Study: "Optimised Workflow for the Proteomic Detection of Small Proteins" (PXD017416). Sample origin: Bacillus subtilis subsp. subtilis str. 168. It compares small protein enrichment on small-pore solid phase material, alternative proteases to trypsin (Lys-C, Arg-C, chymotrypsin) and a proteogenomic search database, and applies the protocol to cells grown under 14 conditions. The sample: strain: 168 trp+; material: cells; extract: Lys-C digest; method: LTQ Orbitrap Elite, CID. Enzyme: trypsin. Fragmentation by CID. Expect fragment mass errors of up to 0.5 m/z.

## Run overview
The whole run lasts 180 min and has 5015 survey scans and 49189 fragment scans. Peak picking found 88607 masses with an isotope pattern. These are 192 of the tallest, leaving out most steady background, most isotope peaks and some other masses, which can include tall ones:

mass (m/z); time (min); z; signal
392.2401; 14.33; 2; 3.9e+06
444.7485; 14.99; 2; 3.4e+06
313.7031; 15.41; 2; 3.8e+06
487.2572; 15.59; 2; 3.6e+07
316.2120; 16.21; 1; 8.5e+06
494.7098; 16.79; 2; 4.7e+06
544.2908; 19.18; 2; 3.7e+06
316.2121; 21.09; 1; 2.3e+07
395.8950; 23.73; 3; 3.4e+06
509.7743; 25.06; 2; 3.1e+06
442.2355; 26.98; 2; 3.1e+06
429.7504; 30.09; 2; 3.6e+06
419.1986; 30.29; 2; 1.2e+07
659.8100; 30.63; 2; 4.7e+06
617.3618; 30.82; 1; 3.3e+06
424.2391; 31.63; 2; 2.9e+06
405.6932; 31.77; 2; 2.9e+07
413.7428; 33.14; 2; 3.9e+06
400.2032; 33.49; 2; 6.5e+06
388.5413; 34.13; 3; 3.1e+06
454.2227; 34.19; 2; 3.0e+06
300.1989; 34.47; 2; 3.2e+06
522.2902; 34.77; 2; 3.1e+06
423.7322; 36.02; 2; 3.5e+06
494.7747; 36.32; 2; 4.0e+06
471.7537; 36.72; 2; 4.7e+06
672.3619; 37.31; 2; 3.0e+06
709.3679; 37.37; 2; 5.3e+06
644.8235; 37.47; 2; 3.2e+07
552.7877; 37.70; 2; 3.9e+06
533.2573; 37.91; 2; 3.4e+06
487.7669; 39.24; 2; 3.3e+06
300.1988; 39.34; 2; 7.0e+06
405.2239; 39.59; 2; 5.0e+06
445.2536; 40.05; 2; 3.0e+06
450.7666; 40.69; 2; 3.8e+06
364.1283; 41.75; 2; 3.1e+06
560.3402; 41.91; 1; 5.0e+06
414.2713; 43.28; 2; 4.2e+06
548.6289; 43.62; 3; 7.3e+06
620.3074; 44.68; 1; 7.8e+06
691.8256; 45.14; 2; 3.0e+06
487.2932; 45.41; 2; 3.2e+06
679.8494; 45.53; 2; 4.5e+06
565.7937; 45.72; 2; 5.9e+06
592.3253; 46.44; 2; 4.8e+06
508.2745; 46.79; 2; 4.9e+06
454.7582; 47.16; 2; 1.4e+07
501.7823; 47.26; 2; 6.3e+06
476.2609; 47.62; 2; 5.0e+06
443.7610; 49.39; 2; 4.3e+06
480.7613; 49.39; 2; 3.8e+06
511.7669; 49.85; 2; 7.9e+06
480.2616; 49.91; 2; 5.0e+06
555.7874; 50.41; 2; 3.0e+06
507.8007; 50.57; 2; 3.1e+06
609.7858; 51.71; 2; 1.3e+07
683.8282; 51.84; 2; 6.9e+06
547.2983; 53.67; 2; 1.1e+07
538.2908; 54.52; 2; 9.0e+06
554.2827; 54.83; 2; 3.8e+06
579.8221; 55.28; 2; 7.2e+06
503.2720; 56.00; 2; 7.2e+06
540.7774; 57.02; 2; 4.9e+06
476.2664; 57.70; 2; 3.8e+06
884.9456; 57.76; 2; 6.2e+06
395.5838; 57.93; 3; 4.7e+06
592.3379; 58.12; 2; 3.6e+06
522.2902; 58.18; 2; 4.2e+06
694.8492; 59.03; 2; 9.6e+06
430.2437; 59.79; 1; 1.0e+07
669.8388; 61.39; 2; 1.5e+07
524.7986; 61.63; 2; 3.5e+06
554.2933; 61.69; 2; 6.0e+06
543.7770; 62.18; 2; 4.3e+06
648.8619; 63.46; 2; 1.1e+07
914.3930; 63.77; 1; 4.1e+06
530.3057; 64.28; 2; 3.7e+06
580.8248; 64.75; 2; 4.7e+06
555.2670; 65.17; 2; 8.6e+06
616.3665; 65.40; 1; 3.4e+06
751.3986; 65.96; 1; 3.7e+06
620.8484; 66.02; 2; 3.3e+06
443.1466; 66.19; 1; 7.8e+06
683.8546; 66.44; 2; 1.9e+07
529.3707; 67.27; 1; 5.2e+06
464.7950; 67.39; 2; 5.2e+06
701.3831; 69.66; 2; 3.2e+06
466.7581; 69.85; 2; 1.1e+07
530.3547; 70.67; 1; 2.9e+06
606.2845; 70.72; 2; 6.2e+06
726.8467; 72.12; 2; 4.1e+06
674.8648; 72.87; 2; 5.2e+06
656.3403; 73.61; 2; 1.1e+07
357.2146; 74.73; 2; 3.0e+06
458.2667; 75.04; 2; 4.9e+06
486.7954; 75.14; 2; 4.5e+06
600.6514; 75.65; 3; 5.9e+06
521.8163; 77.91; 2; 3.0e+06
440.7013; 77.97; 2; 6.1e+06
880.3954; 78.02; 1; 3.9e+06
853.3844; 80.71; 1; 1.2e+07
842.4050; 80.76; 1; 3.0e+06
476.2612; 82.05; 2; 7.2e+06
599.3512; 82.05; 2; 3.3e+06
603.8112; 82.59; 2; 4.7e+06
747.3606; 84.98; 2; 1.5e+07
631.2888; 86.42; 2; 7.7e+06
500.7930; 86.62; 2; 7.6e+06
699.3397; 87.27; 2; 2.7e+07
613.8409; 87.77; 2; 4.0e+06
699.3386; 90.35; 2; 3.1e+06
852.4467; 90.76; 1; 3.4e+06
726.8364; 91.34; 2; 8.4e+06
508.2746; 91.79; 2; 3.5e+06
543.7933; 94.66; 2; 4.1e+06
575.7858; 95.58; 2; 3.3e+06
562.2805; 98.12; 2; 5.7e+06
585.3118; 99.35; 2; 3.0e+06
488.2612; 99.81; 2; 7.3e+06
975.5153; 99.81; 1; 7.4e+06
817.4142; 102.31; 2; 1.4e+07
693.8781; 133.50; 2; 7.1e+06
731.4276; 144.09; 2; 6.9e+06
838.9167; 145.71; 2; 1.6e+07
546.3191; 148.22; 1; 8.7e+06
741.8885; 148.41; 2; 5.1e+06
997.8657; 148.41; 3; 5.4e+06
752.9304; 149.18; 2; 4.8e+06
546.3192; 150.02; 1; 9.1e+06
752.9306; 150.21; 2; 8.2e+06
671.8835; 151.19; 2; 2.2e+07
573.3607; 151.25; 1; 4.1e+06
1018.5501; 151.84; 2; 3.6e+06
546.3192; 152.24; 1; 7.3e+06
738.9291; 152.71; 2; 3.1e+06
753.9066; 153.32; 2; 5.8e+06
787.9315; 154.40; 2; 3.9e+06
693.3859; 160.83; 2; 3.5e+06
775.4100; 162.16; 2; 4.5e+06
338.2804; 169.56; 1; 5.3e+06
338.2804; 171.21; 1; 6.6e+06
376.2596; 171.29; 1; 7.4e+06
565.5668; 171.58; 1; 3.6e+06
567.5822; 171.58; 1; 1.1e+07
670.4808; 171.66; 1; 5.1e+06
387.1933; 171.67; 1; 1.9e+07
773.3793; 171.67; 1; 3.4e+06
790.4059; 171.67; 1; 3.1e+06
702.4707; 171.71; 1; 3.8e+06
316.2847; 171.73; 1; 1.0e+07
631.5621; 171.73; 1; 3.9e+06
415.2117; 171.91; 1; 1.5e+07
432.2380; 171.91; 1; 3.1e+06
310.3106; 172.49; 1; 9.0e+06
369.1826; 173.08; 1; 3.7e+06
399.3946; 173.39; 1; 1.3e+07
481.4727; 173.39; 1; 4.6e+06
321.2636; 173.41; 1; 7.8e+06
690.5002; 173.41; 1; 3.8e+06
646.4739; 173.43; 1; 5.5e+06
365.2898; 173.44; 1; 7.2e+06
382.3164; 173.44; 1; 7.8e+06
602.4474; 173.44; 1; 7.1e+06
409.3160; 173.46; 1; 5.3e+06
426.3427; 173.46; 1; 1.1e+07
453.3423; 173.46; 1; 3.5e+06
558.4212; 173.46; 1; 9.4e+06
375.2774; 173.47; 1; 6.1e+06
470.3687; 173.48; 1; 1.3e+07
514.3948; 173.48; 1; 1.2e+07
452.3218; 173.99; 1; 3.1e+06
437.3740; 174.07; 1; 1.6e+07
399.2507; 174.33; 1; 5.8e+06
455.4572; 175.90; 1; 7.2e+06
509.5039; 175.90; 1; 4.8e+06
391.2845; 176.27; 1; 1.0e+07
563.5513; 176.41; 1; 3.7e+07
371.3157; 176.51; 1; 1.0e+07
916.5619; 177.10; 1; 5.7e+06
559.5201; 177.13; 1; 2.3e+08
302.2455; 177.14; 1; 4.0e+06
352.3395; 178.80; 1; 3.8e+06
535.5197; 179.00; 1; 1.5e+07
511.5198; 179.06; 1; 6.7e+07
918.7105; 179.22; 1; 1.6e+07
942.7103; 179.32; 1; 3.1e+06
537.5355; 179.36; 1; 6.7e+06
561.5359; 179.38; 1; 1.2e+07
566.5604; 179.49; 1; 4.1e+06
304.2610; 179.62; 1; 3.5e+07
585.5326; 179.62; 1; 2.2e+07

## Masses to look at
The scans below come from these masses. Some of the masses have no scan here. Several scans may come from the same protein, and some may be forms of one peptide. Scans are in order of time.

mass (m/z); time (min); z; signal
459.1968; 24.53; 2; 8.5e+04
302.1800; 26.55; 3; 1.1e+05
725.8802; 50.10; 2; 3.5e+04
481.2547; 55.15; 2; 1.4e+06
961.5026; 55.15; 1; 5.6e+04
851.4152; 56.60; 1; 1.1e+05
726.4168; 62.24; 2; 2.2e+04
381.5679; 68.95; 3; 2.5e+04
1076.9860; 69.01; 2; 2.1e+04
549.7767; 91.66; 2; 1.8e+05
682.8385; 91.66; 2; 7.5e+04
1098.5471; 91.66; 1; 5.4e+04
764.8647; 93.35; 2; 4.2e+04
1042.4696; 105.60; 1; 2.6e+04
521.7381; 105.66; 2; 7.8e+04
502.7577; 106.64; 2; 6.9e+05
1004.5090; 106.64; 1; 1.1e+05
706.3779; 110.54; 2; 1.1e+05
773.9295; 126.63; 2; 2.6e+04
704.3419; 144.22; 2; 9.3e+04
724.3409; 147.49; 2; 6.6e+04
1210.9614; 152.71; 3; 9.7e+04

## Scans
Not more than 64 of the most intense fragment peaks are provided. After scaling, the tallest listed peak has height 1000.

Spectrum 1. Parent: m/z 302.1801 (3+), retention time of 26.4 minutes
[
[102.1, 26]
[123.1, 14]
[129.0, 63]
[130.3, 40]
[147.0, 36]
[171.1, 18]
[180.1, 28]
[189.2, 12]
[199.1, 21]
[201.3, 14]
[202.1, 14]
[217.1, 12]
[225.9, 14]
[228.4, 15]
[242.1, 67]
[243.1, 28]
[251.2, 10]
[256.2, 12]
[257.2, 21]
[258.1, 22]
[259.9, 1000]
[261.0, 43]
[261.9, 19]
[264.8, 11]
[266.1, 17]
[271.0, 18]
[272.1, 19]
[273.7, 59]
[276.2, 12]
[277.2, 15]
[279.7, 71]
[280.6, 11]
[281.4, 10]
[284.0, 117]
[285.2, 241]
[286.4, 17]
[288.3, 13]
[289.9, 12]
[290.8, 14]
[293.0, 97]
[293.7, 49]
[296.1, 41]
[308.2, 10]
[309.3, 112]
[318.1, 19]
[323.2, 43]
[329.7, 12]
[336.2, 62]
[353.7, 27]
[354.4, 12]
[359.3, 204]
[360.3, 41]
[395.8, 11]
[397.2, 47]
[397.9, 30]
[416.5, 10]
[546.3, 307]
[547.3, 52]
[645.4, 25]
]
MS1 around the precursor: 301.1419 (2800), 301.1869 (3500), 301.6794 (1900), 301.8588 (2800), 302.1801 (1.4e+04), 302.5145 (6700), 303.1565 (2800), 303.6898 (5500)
Rank 1: MQVTKGIK
Match confidence: 0.65
Other contenders: none in contention
Fragment matches: 129.0 is y1-18; 147.0 is y1; 259.9 is b2 or y2; 273.7 is y5(2+); 359.3 is b3; 360.3 is b3+i; 546.3 is y5; 547.3 is y5+i

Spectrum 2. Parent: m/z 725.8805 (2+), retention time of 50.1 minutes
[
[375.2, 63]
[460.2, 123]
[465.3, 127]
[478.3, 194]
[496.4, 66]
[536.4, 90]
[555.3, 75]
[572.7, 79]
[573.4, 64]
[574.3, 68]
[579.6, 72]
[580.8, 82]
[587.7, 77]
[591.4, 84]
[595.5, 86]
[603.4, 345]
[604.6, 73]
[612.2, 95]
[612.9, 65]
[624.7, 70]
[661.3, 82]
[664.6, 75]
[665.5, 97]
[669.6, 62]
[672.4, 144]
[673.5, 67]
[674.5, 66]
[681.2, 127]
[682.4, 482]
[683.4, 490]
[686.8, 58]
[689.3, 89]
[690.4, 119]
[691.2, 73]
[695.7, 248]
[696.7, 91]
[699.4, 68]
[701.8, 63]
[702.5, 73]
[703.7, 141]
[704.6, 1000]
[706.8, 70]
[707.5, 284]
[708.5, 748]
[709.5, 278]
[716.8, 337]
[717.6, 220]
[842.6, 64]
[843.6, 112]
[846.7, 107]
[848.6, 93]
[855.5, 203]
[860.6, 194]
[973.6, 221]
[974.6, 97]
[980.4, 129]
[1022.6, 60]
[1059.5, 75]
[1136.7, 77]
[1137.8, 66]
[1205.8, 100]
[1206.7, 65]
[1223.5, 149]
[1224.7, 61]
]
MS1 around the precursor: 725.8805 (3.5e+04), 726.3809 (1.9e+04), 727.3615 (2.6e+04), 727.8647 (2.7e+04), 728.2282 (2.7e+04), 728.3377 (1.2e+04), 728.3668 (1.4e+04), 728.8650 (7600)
Rank 1: INSYLQEGK[+43.0058]VEK
Match confidence: 0.90
Other contenders: none in contention
Fragment matches: 375.2 is y3; 460.2 is b4-18; 478.3 is b4; 573.4 is b5-18; 574.3 is b5-17; 591.4 is b5; 603.4 is y5; 604.6 is y5+i; 669.6 is y11(2+); 702.5 is b6-17; 716.8 is parent-18(2+); 842.6 is y7-18; 848.6 is b7; 860.6 is y7; 973.6 is y8; 974.6 is y8+i; 1059.5 is b9-17; 1136.7 is y9; 1137.8 is y9+i

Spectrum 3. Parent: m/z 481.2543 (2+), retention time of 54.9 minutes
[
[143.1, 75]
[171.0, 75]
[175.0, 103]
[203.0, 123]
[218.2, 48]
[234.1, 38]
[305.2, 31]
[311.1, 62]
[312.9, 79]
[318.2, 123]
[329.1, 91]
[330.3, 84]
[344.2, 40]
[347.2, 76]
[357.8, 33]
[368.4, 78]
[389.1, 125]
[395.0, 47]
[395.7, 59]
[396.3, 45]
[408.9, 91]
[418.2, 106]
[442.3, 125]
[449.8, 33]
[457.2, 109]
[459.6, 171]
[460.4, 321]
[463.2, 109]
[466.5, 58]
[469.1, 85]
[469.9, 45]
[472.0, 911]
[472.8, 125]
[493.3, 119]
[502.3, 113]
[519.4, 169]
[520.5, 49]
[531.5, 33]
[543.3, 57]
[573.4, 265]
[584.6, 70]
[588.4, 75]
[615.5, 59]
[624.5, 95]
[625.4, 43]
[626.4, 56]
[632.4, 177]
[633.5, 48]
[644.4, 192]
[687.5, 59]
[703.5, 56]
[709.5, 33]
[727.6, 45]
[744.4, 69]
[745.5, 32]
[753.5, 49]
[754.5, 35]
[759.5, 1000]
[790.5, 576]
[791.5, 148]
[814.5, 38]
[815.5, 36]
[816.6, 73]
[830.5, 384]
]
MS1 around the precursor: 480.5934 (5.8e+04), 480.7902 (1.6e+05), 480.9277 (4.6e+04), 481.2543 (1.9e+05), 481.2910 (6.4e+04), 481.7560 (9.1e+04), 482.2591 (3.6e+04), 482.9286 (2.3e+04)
Rank 1: MADAILEAK
Match confidence: 0.99
Other contenders: none in contention
Fragment matches: 175.0 is a2; 203.0 is b2; 218.2 is y2; 318.2 is b3; 329.1 is y3-18; 347.2 is y3; 389.1 is b4; 442.3 is y4-18; 460.4 is y4; 472.0 is parent-18(2+); 502.3 is b5; 573.4 is y5; 615.5 is b6; 626.4 is y6-18; 644.4 is y6; 744.4 is b7; 745.5 is b7+i; 759.5 is y7; 815.5 is b8; 830.5 is y8

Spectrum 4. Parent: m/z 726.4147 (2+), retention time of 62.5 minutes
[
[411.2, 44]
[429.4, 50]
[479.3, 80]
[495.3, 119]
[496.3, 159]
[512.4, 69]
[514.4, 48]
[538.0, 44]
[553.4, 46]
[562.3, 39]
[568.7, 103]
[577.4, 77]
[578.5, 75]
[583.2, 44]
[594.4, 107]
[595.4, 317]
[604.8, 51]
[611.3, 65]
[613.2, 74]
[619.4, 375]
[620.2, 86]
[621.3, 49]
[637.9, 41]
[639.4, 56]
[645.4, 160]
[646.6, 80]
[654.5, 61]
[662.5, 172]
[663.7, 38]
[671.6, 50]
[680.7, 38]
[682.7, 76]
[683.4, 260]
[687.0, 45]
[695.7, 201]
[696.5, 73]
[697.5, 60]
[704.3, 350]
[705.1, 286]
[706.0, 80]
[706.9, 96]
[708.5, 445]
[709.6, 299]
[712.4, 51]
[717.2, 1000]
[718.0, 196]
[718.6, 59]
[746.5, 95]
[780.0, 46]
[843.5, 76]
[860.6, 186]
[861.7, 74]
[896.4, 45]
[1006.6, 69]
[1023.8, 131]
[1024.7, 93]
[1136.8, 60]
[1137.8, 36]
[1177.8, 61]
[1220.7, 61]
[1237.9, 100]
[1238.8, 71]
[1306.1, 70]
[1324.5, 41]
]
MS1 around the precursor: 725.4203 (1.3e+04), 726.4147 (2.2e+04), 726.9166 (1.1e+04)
Rank 1: TITLYNTLTRQK
Match confidence: 0.99
Other contenders: none in contention
Fragment matches: 411.2 is b4-18; 429.4 is b4; 512.4 is y8(2+); 514.4 is y4-18; 619.4 is y10(2+); 645.4 is y5; 717.2 is parent-18(2+); 746.5 is y6; 843.5 is y7-17; 860.6 is y7; 861.7 is y7+i; 1006.6 is y8-17; 1023.8 is y8; 1024.7 is y8+i; 1136.8 is y9; 1137.8 is y9+i; 1177.8 is b10; 1220.7 is y10-17; 1237.9 is y10; 1238.8 is y10+i

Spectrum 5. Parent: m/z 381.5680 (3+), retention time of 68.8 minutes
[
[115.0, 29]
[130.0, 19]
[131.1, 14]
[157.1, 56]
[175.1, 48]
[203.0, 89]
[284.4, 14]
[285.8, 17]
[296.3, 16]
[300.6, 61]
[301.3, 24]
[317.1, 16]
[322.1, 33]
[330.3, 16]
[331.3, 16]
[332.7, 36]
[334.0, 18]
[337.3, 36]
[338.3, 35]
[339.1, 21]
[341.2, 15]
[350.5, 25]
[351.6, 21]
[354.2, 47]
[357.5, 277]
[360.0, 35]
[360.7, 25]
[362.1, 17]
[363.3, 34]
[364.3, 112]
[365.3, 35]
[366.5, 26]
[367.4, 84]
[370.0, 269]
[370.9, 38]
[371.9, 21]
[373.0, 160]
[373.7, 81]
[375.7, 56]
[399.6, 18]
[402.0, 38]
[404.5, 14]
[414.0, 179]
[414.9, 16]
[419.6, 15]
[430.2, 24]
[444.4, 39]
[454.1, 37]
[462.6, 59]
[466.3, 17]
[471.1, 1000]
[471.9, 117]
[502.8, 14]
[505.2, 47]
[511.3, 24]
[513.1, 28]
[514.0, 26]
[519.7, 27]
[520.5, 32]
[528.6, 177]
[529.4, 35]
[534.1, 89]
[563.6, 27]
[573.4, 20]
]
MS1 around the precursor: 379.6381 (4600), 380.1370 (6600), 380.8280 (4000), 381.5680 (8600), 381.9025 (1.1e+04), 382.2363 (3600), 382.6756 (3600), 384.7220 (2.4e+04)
Rank 1: SDNIIRLAIK
Match confidence: 0.99
Other contenders: none in contention
Fragment matches: 175.1 is a2; 203.0 is b2; 357.5 is y6(2+); 414.0 is y7(2+); 430.2 is b4; 444.4 is y4; 471.1 is y8(2+); 528.6 is y9(2+)

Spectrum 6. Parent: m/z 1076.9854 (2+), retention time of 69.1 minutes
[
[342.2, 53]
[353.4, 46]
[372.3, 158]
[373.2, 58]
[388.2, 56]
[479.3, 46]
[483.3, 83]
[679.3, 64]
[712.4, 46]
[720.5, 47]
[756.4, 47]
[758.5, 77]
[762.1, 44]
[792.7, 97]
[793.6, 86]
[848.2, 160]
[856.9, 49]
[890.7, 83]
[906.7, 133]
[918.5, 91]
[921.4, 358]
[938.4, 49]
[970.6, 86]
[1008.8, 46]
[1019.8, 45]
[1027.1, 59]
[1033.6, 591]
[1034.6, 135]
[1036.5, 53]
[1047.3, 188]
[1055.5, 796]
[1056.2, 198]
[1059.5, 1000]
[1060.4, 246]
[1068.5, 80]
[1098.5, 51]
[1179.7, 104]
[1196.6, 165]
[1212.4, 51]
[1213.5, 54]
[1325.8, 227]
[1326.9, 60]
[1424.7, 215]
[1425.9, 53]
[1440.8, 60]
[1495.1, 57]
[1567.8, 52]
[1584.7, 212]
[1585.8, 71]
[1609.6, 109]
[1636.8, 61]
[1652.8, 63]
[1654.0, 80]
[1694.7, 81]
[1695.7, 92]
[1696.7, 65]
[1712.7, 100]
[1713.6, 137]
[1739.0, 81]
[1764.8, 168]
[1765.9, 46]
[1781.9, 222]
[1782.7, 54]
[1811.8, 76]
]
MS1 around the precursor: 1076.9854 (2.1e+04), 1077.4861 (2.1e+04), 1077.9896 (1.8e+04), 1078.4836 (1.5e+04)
Rank 1: [+43.0058]-GIQVQC[+57.0215]VEC[+57.0215]DYKEEPQK
Match confidence: 0.80
Other contenders: none in contention
Fragment matches: 342.2 is b3; 372.3 is y3; 483.3 is y4-18; 712.4 is b6-17; 758.5 is y6; 856.9 is y13(2+); 906.7 is y14(2+); 921.4 is y7; 970.6 is y15(2+); 1027.1 is y16(2+); 1036.5 is y8; 1196.6 is y9; 1325.8 is y10; 1326.9 is y10+i; 1424.7 is y11; 1425.9 is y11+i; 1567.8 is y12-17; 1584.7 is y12; 1585.8 is y12+i; 1652.8 is b13; 1654.0 is b13+i; 1694.7 is y13-18; 1695.7 is y13-18+i; 1712.7 is y13; 1764.8 is b14-17; 1765.9 is b14-17+i; 1781.9 is b14; 1782.7 is b14+i; 1811.8 is y14

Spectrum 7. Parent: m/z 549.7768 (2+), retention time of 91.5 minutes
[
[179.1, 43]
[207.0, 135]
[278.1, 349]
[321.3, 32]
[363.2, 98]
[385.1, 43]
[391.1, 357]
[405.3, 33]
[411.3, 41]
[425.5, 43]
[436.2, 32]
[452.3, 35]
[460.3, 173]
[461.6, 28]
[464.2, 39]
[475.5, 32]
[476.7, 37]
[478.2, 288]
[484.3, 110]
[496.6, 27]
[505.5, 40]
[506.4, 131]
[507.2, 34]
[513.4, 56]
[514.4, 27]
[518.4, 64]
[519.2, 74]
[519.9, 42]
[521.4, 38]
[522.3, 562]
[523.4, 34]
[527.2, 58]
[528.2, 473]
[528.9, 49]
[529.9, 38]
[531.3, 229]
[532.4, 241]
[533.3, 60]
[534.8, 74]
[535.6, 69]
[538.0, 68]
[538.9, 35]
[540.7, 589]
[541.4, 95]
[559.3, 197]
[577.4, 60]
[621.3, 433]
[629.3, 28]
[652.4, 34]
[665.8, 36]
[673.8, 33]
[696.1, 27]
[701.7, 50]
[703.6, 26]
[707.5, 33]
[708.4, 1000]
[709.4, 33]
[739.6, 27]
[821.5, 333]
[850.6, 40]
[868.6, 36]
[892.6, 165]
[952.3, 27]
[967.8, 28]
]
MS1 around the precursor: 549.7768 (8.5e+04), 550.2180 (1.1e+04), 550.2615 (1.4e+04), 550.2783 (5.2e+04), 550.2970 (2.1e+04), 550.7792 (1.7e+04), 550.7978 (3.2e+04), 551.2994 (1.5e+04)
Rank 1: [+43.0058]-YAISVPYDK
Match confidence: 0.90
Other contenders: none in contention
Fragment matches: 179.1 is a1; 207.0 is b1; 278.1 is b2; 363.2 is a3; 391.1 is b3; 460.3 is b4-18; 478.2 is b4; 522.3 is y4; 523.4 is y4+i; 540.7 is parent-18(2+); 559.3 is b5-18; 621.3 is y5; 708.4 is y6; 709.4 is y6+i; 821.5 is y7; 892.6 is y8; 952.3 is b8

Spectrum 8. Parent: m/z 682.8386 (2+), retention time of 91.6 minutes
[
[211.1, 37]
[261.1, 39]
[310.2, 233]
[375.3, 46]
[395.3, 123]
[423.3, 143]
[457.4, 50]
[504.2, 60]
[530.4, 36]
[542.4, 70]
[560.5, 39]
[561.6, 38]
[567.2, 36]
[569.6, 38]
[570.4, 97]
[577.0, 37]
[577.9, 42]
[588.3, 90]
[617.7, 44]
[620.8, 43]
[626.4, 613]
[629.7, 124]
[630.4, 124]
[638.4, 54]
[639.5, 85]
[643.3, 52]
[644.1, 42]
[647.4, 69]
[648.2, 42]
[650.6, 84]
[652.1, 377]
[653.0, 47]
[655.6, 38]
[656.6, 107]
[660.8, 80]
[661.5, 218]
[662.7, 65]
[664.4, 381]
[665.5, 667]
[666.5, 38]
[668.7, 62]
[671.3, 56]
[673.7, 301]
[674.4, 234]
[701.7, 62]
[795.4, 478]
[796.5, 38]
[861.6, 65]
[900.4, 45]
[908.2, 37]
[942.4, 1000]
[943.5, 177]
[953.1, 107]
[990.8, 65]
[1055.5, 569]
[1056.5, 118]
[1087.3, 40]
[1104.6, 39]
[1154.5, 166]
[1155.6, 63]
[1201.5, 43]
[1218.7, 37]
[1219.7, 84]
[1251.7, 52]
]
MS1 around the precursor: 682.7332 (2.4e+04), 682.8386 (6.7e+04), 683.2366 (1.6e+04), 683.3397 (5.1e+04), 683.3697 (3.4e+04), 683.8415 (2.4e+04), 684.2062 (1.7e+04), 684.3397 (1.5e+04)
Rank 1: LPVIFMC[+57.0215]ENNK
Match confidence: 0.99
Other contenders: none in contention
Fragment matches: 211.1 is b2; 261.1 is y2; 310.2 is b3; 375.3 is y3; 395.3 is a4; 423.3 is b4; 504.2 is y4; 542.4 is a5; 570.4 is b5; 577.9 is y9(2+); 626.4 is y10(2+); 647.4 is y5-17; 664.4 is y5; 673.7 is parent-18(2+); 795.4 is y6; 796.5 is y6+i; 861.6 is b7; 942.4 is y7; 943.5 is y7+i; 1055.5 is y8; 1056.5 is y8+i; 1104.6 is b9; 1154.5 is y9; 1155.6 is y9+i; 1201.5 is b10-17; 1218.7 is b10; 1251.7 is y10

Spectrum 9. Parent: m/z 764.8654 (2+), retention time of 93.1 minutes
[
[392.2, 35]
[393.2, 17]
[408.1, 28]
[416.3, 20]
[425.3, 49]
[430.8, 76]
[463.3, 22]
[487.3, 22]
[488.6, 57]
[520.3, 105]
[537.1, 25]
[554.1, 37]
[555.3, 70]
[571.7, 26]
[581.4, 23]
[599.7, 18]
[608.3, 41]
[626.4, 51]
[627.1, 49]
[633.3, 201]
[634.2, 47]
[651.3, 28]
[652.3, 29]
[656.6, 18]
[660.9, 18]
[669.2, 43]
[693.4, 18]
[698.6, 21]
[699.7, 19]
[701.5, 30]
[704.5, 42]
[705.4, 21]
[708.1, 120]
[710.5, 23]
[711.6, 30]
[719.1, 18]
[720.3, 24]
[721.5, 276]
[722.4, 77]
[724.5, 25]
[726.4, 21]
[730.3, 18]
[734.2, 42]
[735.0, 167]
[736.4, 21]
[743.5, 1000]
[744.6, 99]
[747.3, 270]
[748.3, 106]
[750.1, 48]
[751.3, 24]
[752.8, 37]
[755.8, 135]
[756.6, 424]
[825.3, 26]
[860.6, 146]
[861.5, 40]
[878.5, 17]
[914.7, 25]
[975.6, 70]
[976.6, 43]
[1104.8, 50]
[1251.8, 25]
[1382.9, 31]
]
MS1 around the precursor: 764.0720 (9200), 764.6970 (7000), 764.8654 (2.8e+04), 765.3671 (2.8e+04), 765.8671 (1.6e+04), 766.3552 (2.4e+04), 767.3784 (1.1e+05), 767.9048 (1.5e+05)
Rank 1: [+43.0058]-AYFEDVGALGC[+57.0215]RK
Match confidence: 0.80
Other contenders: none in contention
Fragment matches: 425.3 is b3; 430.8 is y8(2+); 463.3 is y3; 520.3 is y4; 626.4 is y11(2+); 633.3 is y5; 634.2 is y5+i; 651.3 is b5-18; 669.2 is b5; 704.5 is y6; 705.4 is y6+i; 708.1 is y12(2+); 743.5 is y7-18; 744.6 is y7-18+i; 755.8 is parent-18(2+); 825.3 is b7; 860.6 is y8; 861.5 is y8+i; 878.5 is b8-18; 975.6 is y9; 976.6 is y9+i; 1251.8 is y11

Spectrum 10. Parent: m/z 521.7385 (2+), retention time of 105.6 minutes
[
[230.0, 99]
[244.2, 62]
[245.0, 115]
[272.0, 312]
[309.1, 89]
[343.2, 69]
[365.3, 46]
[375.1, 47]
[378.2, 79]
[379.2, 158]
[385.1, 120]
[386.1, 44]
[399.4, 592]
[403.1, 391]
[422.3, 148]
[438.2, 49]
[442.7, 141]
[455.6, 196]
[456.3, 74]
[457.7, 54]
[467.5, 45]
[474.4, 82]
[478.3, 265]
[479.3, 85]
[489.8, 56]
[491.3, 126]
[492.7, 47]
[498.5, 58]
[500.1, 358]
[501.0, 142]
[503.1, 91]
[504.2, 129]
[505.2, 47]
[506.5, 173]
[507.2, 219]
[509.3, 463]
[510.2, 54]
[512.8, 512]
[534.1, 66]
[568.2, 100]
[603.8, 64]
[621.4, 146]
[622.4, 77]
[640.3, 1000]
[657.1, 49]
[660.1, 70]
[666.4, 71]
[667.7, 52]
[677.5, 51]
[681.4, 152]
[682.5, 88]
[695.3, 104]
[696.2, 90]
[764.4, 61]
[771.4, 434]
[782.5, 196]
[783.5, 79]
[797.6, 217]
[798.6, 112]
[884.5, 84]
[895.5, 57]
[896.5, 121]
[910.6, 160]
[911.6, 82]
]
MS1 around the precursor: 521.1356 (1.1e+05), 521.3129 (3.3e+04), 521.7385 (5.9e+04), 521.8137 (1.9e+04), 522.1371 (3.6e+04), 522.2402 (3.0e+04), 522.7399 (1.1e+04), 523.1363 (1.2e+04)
Rank 1: [+43.0058]-DLMMSGFAK
Match confidence: 0.85
Other contenders: none in contention
Fragment matches: 244.2 is a2; 272.0 is b2; 365.3 is y3; 375.1 is a3; 385.1 is b3-18; 386.1 is b3-18+i; 403.1 is b3; 422.3 is y4; 442.7 is y8(2+); 491.3 is y5-18; 509.3 is y5; 510.2 is y5+i; 512.8 is parent-18(2+); 534.1 is b4; 621.4 is b5; 640.3 is y6; 771.4 is y7; 884.5 is y8; 896.5 is b8

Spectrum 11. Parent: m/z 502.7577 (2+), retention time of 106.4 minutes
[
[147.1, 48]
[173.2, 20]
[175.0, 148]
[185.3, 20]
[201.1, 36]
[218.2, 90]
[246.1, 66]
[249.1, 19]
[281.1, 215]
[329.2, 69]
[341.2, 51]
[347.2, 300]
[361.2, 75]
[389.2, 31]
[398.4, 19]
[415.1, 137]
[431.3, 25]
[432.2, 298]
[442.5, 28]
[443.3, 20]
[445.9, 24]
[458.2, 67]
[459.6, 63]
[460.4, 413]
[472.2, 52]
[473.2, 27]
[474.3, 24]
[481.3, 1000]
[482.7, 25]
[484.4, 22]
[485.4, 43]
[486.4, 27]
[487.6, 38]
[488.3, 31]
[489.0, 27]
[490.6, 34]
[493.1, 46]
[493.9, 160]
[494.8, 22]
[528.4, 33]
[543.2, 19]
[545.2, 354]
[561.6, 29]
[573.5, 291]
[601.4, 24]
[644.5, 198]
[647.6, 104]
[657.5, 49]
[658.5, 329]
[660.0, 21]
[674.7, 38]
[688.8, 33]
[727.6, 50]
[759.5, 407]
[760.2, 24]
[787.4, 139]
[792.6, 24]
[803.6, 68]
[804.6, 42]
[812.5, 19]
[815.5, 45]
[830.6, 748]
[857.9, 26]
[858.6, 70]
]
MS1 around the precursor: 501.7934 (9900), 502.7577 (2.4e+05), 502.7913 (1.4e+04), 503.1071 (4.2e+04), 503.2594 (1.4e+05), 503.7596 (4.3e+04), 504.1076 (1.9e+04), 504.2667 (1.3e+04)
Against scan 3, the neutral mass is about 43.01 Da heavier. Shared peaks include that scan's y2, y3, y4, y5, y6, y7 and y8. Shifted by that mass: that scan's b2 to 246.1, b3 to 361.2, b4 to 432.2, b5 to 545.2, b6 to 658.5.
Rank 1: [+43.0058]-MADAILEAK
Match confidence: 0.90
Other contenders: none in contention
Fragment matches: 175.0 is b1; 218.2 is y2; 246.1 is b2; 329.2 is y3-18; 347.2 is y3; 361.2 is b3; 432.2 is b4; 460.4 is y4; 493.9 is parent-18(2+); 545.2 is b5; 573.5 is y5; 644.5 is y6; 658.5 is b6; 759.5 is y7; 787.4 is b7; 812.5 is y8-18; 830.6 is y8; 858.6 is b8

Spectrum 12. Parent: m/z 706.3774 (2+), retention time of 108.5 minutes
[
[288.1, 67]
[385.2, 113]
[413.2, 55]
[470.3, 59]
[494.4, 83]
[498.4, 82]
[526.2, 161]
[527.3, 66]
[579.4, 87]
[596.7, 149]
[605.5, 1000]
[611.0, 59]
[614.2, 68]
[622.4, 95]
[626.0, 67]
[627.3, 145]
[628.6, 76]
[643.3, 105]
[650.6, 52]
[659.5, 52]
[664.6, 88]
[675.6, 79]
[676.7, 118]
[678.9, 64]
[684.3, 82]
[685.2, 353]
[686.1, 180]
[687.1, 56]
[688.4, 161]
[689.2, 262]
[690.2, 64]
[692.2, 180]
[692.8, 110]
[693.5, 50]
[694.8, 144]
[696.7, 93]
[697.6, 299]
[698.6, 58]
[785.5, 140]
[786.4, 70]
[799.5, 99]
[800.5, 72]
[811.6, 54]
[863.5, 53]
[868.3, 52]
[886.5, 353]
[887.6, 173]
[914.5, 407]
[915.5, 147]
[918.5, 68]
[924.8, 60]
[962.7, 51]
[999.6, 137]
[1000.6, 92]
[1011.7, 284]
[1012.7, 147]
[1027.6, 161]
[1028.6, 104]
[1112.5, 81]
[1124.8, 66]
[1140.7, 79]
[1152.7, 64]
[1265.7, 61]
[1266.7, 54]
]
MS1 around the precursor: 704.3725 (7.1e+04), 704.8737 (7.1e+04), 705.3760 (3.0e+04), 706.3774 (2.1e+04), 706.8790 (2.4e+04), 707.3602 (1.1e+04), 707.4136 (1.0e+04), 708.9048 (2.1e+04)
Rank 1: SDPLLTYQAYLK
Match confidence: 0.99
Other contenders: none in contention
Fragment matches: 385.2 is a4; 413.2 is b4; 494.4 is y4; 498.4 is a5; 526.2 is b5; 527.3 is b5+i; 605.5 is y10(2+); 622.4 is y5; 627.3 is b6; 697.6 is parent-18(2+); 785.5 is y6; 786.4 is y6+i; 886.5 is y7; 887.6 is y7+i; 918.5 is b8; 999.6 is y8; 1000.6 is y8+i; 1112.5 is y9; 1152.7 is b10; 1265.7 is b11; 1266.7 is b11+i

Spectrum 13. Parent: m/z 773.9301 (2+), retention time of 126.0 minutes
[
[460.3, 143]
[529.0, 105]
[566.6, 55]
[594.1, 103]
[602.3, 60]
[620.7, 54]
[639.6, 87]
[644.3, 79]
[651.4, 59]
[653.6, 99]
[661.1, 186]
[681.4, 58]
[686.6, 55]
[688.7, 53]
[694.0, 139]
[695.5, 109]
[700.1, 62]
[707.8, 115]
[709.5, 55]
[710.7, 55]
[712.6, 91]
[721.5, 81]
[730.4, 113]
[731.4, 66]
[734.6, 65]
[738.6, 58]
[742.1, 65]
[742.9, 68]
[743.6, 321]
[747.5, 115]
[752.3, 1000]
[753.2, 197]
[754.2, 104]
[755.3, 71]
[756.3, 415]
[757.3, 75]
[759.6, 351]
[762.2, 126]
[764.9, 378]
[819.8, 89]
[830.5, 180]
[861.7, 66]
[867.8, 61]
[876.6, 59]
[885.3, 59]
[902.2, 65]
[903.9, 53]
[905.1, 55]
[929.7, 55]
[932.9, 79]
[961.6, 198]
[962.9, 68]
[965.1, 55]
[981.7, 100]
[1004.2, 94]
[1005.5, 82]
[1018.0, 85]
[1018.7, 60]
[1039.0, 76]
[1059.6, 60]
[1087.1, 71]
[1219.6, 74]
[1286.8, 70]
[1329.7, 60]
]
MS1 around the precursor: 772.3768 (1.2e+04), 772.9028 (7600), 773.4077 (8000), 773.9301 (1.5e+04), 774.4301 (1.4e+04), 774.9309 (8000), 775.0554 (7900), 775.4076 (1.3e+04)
Against scan 11, the neutral mass is about 542.34 Da heavier. Shared peaks include that scan's y4, y6, y7 and y8. Shifted by that mass: scan 11's b7 to 1329.7 (b12 here).
Rank 1: LLTSK[+43.0058]MADAILEAK
Match confidence: 0.60
Other contenders: [+43.0058]-LLTSKMADAILEAK (0.25)
These differ only in where the modification sits.
Fragment matches under the best match: 460.3 is y4; 644.3 is y6; 661.1 is y12(2+); 759.6 is y7; 764.9 is parent-18(2+); 830.5 is y8; 961.6 is y9; 1219.6 is y11; 1329.7 is b12

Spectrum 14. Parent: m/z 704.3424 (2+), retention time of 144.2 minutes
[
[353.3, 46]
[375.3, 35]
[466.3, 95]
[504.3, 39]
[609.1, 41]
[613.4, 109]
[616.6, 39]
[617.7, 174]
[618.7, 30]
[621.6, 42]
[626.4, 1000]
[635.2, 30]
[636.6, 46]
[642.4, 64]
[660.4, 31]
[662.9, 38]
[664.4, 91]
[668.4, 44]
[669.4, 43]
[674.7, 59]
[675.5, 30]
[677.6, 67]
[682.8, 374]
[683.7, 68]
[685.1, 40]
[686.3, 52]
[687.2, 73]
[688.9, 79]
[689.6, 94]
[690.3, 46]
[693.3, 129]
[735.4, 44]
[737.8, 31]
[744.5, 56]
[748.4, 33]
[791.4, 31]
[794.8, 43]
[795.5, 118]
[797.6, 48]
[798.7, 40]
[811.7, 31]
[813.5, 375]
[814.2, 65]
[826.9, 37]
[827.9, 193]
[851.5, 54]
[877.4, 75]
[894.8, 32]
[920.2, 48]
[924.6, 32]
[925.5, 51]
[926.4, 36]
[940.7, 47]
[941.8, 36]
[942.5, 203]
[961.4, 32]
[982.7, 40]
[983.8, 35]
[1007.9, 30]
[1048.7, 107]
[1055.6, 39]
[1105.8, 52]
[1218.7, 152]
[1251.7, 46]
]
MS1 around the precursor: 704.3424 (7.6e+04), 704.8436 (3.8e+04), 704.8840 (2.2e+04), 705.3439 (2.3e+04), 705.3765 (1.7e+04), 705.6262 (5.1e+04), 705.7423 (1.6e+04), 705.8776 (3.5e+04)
Against scan 8, this peptide measures about 43.01 Da heavier. The peaks in common include scan 8's y3, y4, y5, y6, y7, y8, y10 and y10(2+). Moved by the same mass: that scan's b3 to 353.3, b4 to 466.3, b5 to 613.4.
Rank 1: [+43.0058]-LPVIFMC[+57.0215]ENNK
Match confidence: 0.90
Other contenders: none in contention
Fragment matches: 353.3 is b3; 375.3 is y3; 466.3 is b4; 504.3 is y4; 613.4 is b5; 626.4 is y10(2+); 664.4 is y5; 744.5 is b6; 795.5 is y6; 925.5 is y7-17; 926.4 is y7-17+i; 942.5 is y7; 1055.6 is y8; 1251.7 is y10

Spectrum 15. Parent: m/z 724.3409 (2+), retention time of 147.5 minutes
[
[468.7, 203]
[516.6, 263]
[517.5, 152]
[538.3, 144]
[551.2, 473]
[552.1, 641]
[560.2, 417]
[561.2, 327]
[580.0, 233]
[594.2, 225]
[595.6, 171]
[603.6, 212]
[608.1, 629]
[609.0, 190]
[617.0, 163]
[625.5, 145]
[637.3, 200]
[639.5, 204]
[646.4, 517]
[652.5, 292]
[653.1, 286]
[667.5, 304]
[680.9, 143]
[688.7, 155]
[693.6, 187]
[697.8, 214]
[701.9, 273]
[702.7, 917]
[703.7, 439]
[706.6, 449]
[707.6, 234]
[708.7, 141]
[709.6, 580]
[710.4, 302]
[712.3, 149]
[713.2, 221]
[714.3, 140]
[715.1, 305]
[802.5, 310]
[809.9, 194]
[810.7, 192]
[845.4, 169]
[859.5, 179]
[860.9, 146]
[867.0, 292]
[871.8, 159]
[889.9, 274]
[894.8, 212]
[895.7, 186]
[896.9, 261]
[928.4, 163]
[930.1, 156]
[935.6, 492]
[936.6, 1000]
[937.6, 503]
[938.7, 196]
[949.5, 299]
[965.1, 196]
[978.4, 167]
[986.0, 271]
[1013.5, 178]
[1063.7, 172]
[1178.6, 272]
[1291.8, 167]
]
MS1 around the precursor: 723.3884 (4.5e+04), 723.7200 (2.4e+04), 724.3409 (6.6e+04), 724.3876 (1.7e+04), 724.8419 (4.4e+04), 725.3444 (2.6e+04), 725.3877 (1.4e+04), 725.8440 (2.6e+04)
Rank 1: [+43.0058]-IIDNFYTDFEK
Match confidence: 0.40
Other contenders: none in contention
Fragment matches: 538.3 is y4; 639.5 is y5; 646.4 is b5; 715.1 is parent-18(2+); 802.5 is y6; 949.5 is y7; 1063.7 is y8; 1178.6 is y9; 1291.8 is y10

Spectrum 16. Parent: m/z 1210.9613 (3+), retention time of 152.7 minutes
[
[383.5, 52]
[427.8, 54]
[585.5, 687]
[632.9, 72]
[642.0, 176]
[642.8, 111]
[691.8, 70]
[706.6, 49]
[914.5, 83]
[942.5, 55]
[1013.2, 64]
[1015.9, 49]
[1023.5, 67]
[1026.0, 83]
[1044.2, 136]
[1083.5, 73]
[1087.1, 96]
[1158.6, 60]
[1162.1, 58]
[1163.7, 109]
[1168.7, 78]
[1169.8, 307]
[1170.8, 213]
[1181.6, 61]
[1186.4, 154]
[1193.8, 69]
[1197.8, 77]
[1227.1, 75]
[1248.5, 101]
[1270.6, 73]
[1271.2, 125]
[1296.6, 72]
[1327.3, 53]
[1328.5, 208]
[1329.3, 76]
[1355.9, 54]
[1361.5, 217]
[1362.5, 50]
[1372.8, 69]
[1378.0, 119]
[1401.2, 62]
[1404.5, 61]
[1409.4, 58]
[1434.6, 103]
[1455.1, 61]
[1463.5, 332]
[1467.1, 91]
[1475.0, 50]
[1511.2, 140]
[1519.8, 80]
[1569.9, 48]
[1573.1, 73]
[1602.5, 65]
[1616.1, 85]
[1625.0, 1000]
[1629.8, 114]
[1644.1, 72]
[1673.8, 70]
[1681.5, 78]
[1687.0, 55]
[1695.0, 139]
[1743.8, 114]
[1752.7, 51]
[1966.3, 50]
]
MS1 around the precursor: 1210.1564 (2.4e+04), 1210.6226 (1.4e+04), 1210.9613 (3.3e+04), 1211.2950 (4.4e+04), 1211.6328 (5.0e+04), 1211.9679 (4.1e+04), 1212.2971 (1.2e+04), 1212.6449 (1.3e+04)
Rank 1: no reliable match

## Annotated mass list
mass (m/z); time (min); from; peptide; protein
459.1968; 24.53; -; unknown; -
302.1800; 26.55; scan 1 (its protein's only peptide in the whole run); MQVTKGIK (uncertain); Uncharacterized protein (A0AAP1EGH7), if the peptide is right (rests on one peptide)
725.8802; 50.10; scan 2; INSYLQEGK[+43.0058]VEK; fliL
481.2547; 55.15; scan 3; MADAILEAK; rpsB
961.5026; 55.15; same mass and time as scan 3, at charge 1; MADAILEAK; rpsB
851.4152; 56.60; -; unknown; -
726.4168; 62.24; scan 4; TITLYNTLTRQK; cysS
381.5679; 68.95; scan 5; SDNIIRLAIK; fliL
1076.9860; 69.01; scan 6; [+43.0058]-GIQVQC[+57.0215]VEC[+57.0215]DYKEEPQK (uncertain); topA, if the peptide is right
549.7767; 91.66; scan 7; [+43.0058]-YAISVPYDK; bfmBAA
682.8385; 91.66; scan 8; LPVIFMC[+57.0215]ENNK; bfmBAA
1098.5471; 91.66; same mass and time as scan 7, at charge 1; [+43.0058]-YAISVPYDK; bfmBAA
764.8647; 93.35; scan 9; [+43.0058]-AYFEDVGALGC[+57.0215]RK (uncertain); cysS, if the peptide is right
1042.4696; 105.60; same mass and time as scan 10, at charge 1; [+43.0058]-DLMMSGFAK; bfmBAA
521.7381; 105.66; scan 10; [+43.0058]-DLMMSGFAK; bfmBAA
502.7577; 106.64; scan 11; [+43.0058]-MADAILEAK; rpsB
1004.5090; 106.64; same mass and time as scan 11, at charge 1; [+43.0058]-MADAILEAK; rpsB
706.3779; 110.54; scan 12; SDPLLTYQAYLK; bfmBAA
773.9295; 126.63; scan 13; LLTSK[+43.0058]MADAILEAK (site uncertain); rpsB
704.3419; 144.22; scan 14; [+43.0058]-LPVIFMC[+57.0215]ENNK; bfmBAA
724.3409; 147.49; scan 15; [+43.0058]-IIDNFYTDFEK (only a guess); topA, if the peptide is right
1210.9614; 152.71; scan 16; unknown; -

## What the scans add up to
- Scans 2 and 5: 2 peptides of Flagellar protein FliL (fliL, P23452). These scans cover residues 59-68 and 120-131 of its 140 residues.
- Scans 3, 11 and 13: 2 peptides of Small ribosomal subunit protein uS2 (rpsB, P21464). These scans cover residues 212-225 of its 246 residues.
- Scans 7, 8, 10, 12 and 14: 4 peptides of 2-oxoisovalerate dehydrogenase subunit alpha (bfmBAA, P37940). These scans cover residues 88-96, 174-193 and 273-284 of its 330 residues.